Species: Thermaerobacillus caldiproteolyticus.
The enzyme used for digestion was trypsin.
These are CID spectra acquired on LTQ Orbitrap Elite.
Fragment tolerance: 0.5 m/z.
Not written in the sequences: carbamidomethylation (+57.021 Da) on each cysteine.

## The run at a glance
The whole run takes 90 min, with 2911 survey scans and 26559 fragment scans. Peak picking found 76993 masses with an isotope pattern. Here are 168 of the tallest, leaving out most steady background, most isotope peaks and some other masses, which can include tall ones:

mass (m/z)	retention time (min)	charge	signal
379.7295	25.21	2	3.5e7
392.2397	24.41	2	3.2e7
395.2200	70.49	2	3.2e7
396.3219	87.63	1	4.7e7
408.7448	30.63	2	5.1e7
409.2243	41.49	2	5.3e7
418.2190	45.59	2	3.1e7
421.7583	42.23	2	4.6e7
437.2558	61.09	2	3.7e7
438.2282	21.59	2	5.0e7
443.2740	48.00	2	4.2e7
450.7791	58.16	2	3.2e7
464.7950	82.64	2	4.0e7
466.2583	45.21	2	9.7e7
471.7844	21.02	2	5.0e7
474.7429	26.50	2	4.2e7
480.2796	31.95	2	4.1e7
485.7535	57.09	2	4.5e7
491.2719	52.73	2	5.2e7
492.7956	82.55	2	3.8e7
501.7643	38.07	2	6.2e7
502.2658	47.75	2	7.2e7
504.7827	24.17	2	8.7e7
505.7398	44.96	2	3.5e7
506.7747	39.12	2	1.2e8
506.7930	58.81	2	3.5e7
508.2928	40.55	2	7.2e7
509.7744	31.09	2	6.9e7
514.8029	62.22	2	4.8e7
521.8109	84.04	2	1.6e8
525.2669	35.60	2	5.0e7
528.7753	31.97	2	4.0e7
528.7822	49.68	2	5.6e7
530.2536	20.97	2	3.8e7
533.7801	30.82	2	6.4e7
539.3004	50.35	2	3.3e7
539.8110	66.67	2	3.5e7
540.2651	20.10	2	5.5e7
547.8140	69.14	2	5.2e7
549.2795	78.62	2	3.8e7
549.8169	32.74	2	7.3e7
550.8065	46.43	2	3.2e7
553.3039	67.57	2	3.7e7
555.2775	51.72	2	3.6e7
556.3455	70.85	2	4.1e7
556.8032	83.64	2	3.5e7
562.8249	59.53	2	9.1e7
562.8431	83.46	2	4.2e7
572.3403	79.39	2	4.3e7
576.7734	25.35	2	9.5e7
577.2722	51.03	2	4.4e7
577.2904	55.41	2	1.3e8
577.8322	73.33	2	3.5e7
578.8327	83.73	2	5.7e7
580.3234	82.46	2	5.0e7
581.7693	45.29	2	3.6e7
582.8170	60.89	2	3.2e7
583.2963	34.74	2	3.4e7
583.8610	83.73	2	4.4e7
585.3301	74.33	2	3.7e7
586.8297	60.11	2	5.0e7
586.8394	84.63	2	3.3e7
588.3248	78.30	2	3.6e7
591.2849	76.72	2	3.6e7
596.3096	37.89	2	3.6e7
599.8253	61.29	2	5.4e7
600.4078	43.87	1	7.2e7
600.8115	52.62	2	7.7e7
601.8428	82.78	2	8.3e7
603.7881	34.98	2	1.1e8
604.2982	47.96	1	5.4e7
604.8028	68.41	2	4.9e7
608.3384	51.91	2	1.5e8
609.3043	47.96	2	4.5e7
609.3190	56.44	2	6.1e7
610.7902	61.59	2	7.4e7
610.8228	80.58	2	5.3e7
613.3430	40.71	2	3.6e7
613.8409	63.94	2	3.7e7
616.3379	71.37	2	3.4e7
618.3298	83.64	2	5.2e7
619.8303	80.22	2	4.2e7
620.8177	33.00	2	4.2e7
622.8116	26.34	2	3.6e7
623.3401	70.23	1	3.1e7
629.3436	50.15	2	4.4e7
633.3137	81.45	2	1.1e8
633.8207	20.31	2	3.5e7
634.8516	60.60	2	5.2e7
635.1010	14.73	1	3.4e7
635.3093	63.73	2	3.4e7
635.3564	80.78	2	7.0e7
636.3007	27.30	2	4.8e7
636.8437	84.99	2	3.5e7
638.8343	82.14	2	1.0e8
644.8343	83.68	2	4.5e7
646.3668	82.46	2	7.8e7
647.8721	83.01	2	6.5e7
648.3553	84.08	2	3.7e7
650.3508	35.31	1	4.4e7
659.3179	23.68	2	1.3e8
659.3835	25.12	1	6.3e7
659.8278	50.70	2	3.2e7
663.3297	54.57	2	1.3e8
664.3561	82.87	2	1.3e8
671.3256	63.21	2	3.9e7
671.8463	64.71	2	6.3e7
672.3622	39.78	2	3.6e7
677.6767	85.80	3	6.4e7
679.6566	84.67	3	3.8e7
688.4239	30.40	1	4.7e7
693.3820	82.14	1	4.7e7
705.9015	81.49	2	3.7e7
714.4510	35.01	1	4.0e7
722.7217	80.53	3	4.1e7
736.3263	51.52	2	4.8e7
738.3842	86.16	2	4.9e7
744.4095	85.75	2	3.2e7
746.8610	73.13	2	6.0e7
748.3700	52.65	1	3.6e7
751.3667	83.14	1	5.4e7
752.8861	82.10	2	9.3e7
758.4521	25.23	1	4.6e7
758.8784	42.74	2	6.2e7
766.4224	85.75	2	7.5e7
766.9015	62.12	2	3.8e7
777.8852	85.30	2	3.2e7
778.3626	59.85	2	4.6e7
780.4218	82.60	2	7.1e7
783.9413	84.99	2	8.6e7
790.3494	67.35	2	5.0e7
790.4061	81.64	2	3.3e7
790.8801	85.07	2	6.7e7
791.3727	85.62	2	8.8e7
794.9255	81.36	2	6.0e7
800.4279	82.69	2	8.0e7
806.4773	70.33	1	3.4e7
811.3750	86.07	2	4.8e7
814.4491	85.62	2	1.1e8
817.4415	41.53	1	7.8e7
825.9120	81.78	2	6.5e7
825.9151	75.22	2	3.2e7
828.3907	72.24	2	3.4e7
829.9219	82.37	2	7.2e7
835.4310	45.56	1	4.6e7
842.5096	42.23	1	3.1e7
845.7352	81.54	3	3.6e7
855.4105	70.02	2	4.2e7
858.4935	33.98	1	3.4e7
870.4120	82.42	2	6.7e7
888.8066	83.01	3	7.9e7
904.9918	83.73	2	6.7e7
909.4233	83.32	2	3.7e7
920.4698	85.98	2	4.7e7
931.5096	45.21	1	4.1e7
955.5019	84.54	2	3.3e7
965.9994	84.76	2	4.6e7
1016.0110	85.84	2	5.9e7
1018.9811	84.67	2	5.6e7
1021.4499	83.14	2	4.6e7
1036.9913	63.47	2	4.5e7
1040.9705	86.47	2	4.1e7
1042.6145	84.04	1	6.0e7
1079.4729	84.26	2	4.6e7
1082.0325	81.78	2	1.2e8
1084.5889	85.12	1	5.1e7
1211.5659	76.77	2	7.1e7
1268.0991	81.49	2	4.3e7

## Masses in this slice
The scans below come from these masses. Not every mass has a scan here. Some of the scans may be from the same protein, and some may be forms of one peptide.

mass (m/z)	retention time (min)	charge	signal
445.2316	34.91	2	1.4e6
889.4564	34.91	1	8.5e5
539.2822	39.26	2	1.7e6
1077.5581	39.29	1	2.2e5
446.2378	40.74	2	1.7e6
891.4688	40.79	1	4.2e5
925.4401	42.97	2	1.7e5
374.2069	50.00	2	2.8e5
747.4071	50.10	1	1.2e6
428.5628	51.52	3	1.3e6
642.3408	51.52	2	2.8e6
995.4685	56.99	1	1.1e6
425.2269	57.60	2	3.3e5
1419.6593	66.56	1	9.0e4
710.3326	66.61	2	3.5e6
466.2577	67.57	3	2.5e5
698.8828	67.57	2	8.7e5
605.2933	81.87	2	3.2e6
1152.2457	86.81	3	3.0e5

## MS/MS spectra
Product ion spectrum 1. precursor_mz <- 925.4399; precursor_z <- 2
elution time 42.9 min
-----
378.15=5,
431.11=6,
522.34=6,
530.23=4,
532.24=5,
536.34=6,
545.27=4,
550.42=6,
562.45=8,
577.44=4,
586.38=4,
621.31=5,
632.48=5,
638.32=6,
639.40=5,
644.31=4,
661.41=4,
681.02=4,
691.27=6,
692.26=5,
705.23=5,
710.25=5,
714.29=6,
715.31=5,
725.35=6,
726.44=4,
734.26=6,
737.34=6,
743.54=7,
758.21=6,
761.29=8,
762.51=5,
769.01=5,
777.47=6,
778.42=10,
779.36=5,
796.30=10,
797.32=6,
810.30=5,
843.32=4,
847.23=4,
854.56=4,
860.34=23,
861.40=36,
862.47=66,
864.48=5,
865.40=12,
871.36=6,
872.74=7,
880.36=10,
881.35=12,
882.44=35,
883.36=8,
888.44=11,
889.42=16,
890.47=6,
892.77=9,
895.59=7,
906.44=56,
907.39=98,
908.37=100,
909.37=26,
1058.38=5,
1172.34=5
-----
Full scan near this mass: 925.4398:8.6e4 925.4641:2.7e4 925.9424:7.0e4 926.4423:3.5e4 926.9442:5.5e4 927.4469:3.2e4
Matched peaks: none
Proposed sequence: unassigned

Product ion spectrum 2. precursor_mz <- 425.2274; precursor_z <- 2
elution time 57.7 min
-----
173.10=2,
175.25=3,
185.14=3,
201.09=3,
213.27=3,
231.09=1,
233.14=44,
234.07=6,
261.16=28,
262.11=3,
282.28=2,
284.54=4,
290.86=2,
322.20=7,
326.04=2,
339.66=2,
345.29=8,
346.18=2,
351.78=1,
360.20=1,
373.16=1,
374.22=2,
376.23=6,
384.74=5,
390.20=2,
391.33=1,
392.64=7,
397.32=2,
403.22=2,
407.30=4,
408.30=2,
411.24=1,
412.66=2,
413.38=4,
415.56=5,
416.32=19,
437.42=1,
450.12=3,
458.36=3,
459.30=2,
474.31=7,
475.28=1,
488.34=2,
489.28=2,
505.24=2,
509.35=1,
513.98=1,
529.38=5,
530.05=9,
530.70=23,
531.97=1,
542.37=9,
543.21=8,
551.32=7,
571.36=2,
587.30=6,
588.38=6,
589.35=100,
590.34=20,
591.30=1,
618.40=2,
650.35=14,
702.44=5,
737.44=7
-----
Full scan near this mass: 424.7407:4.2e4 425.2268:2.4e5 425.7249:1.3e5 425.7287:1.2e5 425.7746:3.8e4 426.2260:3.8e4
Matched peaks: 175.25 is y1 +R; 345.29 is y3 +IG; 474.31 is y4 +E; 589.35 is y5 +D; 261.16 is b2 +LF; 376.23 is b3 +D; 618.40 is b5 +EI; 571.36 is y5-18; 233.14 is a2; 416.32 is precursor-18(2+); 475.28 is y4 iso1; 590.34 is y5 iso1
Proposed sequence: LFDEIGR (favoured)

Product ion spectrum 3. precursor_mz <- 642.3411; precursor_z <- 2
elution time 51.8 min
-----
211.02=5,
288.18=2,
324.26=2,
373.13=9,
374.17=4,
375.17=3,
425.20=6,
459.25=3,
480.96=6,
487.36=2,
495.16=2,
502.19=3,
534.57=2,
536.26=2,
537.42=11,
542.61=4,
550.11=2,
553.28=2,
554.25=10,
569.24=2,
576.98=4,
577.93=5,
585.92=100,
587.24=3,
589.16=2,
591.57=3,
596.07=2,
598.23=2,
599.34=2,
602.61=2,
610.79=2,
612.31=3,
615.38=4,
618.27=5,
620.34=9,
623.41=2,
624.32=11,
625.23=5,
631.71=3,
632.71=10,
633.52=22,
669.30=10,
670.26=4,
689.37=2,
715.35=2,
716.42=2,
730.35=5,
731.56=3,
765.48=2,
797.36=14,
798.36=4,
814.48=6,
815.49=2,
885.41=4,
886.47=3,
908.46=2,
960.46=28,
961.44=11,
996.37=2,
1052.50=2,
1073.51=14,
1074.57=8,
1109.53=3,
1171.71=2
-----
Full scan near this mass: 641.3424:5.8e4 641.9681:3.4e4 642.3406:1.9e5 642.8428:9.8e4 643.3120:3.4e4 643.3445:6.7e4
Matched peaks: 288.18 is y2 +LR; 425.20 is y3 +H; 554.25 is y4 +E; 669.30 is y5 +D; 797.36 is y6 +Q; 960.46 is y7 +Y; 1073.51 is y8 +I; 537.42 is y8(2+); 585.92 is y9(2+) +P; 211.02 is b2 +IP; 324.26 is b3 +I; 487.36 is b4 +Y; 615.38 is b5 +Q; 730.35 is b6 +D; 996.37 is b8 +EH; 1109.53 is b9 +L; 536.26 is y4-18; 598.23 is b5-17; 459.25 is a4; 633.52 is precursor-18(2+); 670.26 is y5 iso1; 798.36 is y6 iso1; 961.44 is y7 iso1; 1074.57 is y8 iso1
Proposed sequence: IPIYQDEHLR (secure)

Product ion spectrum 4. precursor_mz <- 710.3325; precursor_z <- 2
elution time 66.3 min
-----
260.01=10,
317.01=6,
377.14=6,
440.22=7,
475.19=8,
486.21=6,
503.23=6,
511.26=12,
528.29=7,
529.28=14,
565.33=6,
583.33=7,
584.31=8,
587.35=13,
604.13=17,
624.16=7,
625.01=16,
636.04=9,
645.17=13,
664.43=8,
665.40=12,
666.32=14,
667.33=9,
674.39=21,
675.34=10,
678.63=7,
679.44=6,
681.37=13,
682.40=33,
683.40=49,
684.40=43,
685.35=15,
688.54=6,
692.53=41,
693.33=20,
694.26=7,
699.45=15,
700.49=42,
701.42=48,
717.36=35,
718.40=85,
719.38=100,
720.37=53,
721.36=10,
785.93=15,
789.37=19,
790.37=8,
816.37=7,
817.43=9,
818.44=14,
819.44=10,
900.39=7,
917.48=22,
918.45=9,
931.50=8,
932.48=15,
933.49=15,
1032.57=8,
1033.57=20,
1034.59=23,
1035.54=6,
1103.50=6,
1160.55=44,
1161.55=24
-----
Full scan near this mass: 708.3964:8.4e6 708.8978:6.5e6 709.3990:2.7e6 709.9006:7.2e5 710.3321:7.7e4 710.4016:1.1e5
Matched peaks: 377.14 is y3 +TEK; 587.35 is y5 +PL; 674.39 is y6 +S; 789.37 is y7 +D; 917.48 is y8 +Q; 1103.50 is y9 +W; 1160.55 is y10 +G; 260.01 is b2 +MQ; 317.01 is b3 +G; 503.23 is b4 +W; 900.39 is y8-17; 486.21 is b4-17; 816.37 is b7-17; 475.19 is a4; 701.42 is precursor-18(2+); 675.34 is y6 iso1; 790.37 is y7 iso1; 918.45 is y8 iso1; 1161.55 is y10 iso1
Proposed sequence: MQGWQDSPLTEK (secure)

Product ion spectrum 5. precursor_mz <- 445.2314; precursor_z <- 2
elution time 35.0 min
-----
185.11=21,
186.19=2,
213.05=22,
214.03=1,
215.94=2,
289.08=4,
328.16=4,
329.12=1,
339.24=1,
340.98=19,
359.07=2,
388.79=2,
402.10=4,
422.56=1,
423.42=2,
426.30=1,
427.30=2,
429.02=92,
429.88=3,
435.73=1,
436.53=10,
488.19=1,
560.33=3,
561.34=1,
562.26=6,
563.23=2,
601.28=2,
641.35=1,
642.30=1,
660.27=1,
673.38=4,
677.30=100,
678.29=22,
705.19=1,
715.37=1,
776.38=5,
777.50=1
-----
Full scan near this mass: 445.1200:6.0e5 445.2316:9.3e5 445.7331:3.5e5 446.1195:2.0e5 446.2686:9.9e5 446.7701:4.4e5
Matched peaks: 289.08 is y2 +NR; 402.10 is y3 +L; 562.26 is y4 +C; 677.30 is y5 +D; 776.38 is y6 +V; 388.79 is y6(2+); 213.05 is b2 +IV; 328.16 is b3 +D; 601.28 is b5 +CL; 185.11 is a2; 436.53 is precursor-18(2+); 563.23 is y4 iso1; 678.29 is y5 iso1; 777.50 is y6 iso1
Proposed sequence: IVDCLNR (secure)

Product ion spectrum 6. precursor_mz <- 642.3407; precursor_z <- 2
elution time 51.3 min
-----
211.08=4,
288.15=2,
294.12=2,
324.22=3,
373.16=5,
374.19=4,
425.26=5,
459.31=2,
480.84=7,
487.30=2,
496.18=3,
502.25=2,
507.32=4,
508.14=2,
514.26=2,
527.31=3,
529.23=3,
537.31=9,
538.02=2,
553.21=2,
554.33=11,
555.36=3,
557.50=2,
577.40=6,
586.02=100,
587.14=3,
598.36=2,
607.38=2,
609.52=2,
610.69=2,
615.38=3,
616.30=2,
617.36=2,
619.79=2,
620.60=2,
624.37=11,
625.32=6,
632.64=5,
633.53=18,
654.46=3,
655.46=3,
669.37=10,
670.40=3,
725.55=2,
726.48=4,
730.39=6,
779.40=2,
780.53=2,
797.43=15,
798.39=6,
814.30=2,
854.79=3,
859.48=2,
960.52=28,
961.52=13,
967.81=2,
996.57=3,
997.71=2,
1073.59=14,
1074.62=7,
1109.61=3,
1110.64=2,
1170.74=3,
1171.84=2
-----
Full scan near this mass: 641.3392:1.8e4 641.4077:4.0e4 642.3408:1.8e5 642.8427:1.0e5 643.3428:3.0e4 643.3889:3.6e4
Same precursor as scan 3. Shared peaks include that scan's y2, y3, y4, y5, y6, y7, y8 and y9(2+).
Matched peaks: 288.15 is y2 +LR; 425.26 is y3 +H; 554.33 is y4 +E; 669.37 is y5 +D; 797.43 is y6 +Q; 960.52 is y7 +Y; 480.84 is y7(2+); 1073.59 is y8 +I; 1170.74 is y9 +P; 586.02 is y9(2+); 211.08 is b2 +IP; 324.22 is b3 +I; 487.30 is b4 +Y; 615.38 is b5 +Q; 730.39 is b6 +D; 859.48 is b7 +E; 996.57 is b8 +H; 1109.61 is b9 +L; 779.40 is y6-18; 598.36 is b5-17; 459.31 is a4; 537.31 is y4-17 or y8(2+); 633.53 is precursor-18(2+); 555.36 is y4 iso1; 670.40 is y5 iso1; 798.39 is y6 iso1; 961.52 is y7 iso1; 997.71 is b8 iso1; 1074.62 is y8 iso1; 1110.64 is b9 iso1; 1171.84 is y9 iso1
Proposed sequence: IPIYQDEHLR (secure)

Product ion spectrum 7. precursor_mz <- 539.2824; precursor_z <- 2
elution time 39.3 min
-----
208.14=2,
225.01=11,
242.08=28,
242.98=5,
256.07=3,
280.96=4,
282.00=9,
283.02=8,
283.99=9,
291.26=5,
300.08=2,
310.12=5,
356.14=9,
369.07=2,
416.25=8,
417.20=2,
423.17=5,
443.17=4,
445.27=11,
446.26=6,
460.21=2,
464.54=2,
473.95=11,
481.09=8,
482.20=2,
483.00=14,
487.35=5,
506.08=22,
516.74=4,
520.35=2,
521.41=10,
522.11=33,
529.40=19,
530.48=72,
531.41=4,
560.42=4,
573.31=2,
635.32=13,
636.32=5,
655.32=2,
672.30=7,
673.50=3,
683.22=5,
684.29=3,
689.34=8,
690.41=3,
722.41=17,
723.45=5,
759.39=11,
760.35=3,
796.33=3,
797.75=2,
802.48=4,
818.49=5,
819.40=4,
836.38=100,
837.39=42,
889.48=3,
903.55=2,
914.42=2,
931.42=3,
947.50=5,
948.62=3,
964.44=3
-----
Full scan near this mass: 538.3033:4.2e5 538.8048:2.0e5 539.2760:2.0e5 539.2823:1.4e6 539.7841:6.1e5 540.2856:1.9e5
Matched peaks: 310.12 is y2 +YK; 423.17 is y3 +L; 635.32 is y5 +PD; 722.41 is y6 +S; 836.38 is y7 +N; 964.44 is y8 +Q; 483.00 is y8(2+); 242.08 is b2 +IQ; 356.14 is b3 +N; 443.17 is b4 +S; 655.32 is b6 +PD; 931.42 is b8 +LY; 520.35 is y4-18; 947.50 is y8-17; 473.95 is y8-18(2+); 225.01 is b2-17; 914.42 is b8-17; 530.48 is precursor-18(2+); 636.32 is y5 iso1; 723.45 is y6 iso1; 837.39 is y7 iso1; 948.62 is y8-17 iso1
Proposed sequence: IQNSPDLYK (secure)

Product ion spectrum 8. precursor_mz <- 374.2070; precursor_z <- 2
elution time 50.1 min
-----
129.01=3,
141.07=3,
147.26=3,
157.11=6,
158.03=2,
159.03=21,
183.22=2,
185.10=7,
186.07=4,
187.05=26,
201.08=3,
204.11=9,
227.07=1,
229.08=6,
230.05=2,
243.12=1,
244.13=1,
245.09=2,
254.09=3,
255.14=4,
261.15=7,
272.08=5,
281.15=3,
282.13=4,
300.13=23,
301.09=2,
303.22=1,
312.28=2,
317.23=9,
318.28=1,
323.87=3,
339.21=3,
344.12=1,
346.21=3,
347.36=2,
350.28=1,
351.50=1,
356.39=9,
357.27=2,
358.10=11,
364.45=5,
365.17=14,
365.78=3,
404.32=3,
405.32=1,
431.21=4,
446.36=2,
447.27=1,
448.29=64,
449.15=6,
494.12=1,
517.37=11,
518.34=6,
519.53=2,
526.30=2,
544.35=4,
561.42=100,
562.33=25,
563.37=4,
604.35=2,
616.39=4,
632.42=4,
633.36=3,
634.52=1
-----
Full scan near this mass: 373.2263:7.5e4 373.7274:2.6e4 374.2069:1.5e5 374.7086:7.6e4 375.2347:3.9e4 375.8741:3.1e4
Matched peaks: 147.26 is y1 +K; 204.11 is y2 +G; 317.23 is y3 +L; 448.29 is y4 +M; 561.42 is y5 +I; 281.15 is y5(2+); 632.42 is y6 +A; 187.05 is b2 +DA; 300.13 is b3 +I; 282.13 is b3-18; 526.30 is b5-18; 159.03 is a2; 272.08 is a3; 365.17 is precursor-18(2+); 449.15 is y4 iso1; 562.33 is y5 iso1
Proposed sequence: DAIMLGK (secure)

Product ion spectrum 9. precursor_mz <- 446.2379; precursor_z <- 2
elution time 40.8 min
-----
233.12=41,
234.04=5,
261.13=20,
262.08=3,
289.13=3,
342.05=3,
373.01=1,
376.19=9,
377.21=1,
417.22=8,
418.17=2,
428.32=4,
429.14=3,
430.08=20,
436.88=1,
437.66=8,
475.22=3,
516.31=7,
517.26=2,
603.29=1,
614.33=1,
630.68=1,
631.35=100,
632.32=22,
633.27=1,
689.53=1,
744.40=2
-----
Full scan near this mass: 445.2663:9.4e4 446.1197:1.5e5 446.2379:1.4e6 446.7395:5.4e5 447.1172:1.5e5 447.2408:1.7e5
Matched peaks: 289.13 is y2 +NR; 417.22 is y3 +Q; 516.31 is y4 +V; 631.35 is y5 +D; 744.40 is y6 +I; 261.13 is b2 +FI; 376.19 is b3 +D; 475.22 is b4 +V; 603.29 is b5 +Q; 233.12 is a2; 377.21 is b3 iso1; 418.17 is y3 iso1; 517.26 is y4 iso1; 632.32 is y5 iso1
Proposed sequence: FIDVQNR (secure)

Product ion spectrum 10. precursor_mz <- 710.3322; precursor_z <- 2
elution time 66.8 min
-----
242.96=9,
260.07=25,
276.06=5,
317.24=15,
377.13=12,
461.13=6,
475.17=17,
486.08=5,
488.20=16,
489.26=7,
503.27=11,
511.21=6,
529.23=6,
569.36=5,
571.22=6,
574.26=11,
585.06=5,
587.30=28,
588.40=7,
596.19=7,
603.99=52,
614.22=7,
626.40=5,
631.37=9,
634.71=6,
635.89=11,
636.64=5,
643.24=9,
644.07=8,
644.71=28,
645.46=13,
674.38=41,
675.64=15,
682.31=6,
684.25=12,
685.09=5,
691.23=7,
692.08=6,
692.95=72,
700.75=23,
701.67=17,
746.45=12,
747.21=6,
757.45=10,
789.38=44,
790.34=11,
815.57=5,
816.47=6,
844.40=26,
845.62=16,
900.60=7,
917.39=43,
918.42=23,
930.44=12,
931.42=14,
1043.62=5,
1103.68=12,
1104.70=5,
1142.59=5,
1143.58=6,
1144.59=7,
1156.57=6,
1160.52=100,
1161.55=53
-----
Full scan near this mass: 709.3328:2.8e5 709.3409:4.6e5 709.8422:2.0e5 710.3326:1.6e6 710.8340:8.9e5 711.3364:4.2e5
Same precursor as scan 4 and at about the same time. Shared peaks include that scan's b3, b4, y3, y5, y6, y7, y8 and y10.
Matched peaks: 276.06 is y2 +EK; 377.13 is y3 +T; 587.30 is y5 +PL; 674.38 is y6 +S; 789.38 is y7 +D; 917.39 is y8 +Q; 1160.52 is y10 +GW; 644.71 is y11(2+) +Q; 260.07 is b2 +MQ; 317.24 is b3 +G; 503.27 is b4 +W; 631.37 is b5 +Q; 930.44 is b8 +DSP; 1144.59 is b10 +LT; 569.36 is y5-18; 1142.59 is y10-18; 1143.58 is y10-17; 635.89 is y11-18(2+); 242.96 is b2-17; 486.08 is b4-17; 614.22 is b5-17; 475.17 is a4; 588.40 is y5 iso1; 790.34 is y7 iso1; 918.42 is y8 iso1; 1161.55 is y10 iso1
Proposed sequence: MQGWQDSPLTEK (secure)

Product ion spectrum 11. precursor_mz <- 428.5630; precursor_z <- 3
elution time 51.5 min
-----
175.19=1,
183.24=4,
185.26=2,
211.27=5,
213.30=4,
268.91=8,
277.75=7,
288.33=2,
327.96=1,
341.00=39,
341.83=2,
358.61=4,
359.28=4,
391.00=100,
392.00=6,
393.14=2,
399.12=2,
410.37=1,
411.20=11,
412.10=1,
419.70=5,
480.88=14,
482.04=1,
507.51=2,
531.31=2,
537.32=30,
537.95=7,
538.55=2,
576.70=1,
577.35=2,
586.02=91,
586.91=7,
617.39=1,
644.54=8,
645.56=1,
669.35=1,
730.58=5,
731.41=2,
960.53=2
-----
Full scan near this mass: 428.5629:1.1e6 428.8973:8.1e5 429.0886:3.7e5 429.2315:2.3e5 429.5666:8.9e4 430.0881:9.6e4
The same neutral mass as scan 6, in a different charge state and at about the same time. Recurring here: scan 6's b2, b6, y2, y7, y7(2+) and y9(2+).
Matched peaks: 288.33 is y2 +LR; 213.30 is y3(2+) +H; 277.75 is y4(2+) +E; 960.53 is y7 +YQD; 480.88 is y7(2+); 586.02 is y9(2+) +PI; 391.00 is y9(3+); 211.27 is b2 +IP; 730.58 is b6; 183.24 is a2; 537.32 is y8(2+) or y4-17; 731.41 is b6 iso1
Proposed sequence: IPIYQDEHLR (secure)

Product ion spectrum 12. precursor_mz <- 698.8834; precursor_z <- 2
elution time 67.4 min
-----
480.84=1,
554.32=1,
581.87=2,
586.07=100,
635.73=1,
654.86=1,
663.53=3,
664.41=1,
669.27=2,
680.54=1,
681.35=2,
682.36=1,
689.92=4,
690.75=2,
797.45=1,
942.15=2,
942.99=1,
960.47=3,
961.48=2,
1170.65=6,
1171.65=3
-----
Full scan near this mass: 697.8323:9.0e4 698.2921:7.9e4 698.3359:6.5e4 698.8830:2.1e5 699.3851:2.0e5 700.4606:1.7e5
Relative to scan 3, the neutral mass is about 113.08 Da heavier. Shared peaks include that scan's y4, y7 and y9(2+).
Matched peaks: 554.32 is y4; 960.47 is y7 +YQD; 1170.65 is y9 +PI; 586.07 is y9(2+); 689.92 is precursor-18(2+); 961.48 is y7 iso1; 1171.65 is y9 iso1
Proposed sequence: LIPIYQDEHLR (secure)

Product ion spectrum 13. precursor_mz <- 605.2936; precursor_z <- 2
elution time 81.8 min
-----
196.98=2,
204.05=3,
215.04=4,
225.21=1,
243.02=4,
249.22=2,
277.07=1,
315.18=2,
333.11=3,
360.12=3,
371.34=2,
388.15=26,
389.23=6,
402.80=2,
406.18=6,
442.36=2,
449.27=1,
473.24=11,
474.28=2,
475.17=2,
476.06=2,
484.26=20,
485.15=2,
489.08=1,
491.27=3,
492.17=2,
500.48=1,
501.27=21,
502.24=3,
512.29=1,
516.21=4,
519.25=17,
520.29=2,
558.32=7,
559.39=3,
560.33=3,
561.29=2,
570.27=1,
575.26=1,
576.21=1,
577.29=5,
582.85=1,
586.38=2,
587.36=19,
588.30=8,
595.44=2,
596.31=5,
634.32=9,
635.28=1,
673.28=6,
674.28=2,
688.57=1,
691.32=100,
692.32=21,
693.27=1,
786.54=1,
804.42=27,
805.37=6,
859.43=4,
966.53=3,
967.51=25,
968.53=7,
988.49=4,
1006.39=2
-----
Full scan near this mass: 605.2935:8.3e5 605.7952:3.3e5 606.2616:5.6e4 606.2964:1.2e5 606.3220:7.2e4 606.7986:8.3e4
Matched peaks: 204.05 is y2 +GK; 333.11 is y3 +E; 634.32 is y5 +DW; 691.32 is y6 +G; 804.42 is y7 +L; 967.51 is y8 +Y; 484.26 is y8(2+); 243.02 is b2 +EI; 406.18 is b3 +Y; 1006.39 is b8; 388.15 is b3-18; 558.32 is b5-18; 859.43 is b7-18; 988.49 is b8-18; 215.04 is a2; 491.27 is a4; 501.27 is b4-18 or y4-18; 519.25 is y4 or b4; 596.31 is precursor-18(2+); 389.23 is b3-18 iso1; 559.39 is b5-18 iso1; 635.28 is y5 iso1; 692.32 is y6 iso1; 805.37 is y7 iso1; 968.53 is y8 iso1
Proposed sequence: EIYLGDWEGK (secure)

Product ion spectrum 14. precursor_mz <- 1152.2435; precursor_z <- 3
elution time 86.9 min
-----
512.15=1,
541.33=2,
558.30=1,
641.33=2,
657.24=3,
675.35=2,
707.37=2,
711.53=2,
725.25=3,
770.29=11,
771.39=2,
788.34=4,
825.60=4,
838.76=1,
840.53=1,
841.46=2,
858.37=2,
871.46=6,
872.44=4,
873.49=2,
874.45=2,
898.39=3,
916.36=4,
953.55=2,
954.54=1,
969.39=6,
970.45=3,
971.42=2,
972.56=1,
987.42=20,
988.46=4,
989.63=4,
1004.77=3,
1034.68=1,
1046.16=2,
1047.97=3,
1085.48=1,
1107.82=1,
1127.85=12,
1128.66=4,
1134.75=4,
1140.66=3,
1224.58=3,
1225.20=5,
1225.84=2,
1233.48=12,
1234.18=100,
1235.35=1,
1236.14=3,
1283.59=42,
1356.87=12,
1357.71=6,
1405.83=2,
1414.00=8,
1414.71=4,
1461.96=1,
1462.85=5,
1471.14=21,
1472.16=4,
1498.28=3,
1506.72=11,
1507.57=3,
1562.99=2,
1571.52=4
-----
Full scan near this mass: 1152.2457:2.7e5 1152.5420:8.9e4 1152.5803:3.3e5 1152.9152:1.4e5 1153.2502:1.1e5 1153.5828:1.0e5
Matched peaks: 1462.85 is y12; 1046.16 is y18(2+); 1127.85 is y19(2+) +Y; 1233.48 is y21(2+) +PD; 1283.59 is y22(2+) +V; 1356.87 is y23(2+) +F; 1414.00 is y24(2+) +N; 1506.72 is y26(2+) +AN; 1224.58 is y21-18(2+); 725.25 is b7-17; 871.46 is b8-18; 987.42 is b18-18(2+); 1471.14 is y25(2+) or b26(2+)
Proposed sequence: EALEANNFVPDYLTLDADKLEGTYTRLPER as its M+1 isotope (probable)

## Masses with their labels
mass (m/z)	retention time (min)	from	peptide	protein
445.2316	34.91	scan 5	IVDCLNR	DUF4264 domain-containing protein (A0A7W0C024)
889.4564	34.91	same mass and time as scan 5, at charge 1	IVDCLNR	DUF4264 domain-containing protein (A0A7W0C024)
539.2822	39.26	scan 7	IQNSPDLYK	DUF4264 domain-containing protein (A0A7W0C024)
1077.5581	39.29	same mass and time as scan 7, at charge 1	IQNSPDLYK	DUF4264 domain-containing protein (A0A7W0C024)
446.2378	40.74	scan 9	FIDVQNR	Putative phosphoglycerate mutase (A0A7V9Z712)
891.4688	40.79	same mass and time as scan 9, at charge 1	FIDVQNR	Putative phosphoglycerate mutase (A0A7V9Z712)
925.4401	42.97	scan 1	unlabelled	-
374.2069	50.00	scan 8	DAIMLGK	Putative phosphoglycerate mutase (A0A7V9Z712)
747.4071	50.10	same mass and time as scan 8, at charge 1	DAIMLGK	Putative phosphoglycerate mutase (A0A7V9Z712)
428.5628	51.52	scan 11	IPIYQDEHLR	Putative phosphoglycerate mutase (A0A7V9Z712)
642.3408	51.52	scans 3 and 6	IPIYQDEHLR	Putative phosphoglycerate mutase (A0A7V9Z712)
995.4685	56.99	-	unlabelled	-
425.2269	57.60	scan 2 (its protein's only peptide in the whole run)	LFDEIGR (uncertain)	mutS, if the peptide is right (rests on one peptide)
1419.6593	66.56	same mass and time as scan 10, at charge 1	MQGWQDSPLTEK	Putative phosphoglycerate mutase (A0A7V9Z712)
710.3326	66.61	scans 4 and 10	MQGWQDSPLTEK	Putative phosphoglycerate mutase (A0A7V9Z712)
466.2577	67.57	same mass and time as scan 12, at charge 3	LIPIYQDEHLR	Putative phosphoglycerate mutase (A0A7V9Z712)
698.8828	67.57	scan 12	LIPIYQDEHLR	Putative phosphoglycerate mutase (A0A7V9Z712)
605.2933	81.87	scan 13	EIYLGDWEGK	Putative phosphoglycerate mutase (A0A7V9Z712)
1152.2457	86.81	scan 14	EALEANNFVPDYLTLDADKLEGTYTRLPER as its M+1 isotope	-

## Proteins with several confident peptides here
- Scans 3, 4, 6, 8, 9, 10, 11, 12 and 13: 6 peptides of Putative phosphoglycerate mutase (HNR31_002015, A0A7V9Z712, Thermaerobacillus caldiproteolyticus). These scans cover residues 20-31, 35-41, 71-91 and 122-128 of its 211 residues.
- Scans 5 and 7: 2 peptides of DUF4264 domain-containing protein (HNR31_001839, A0A7W0C024, Thermaerobacillus caldiproteolyticus). These scans cover residues 13-28 of its 56 residues.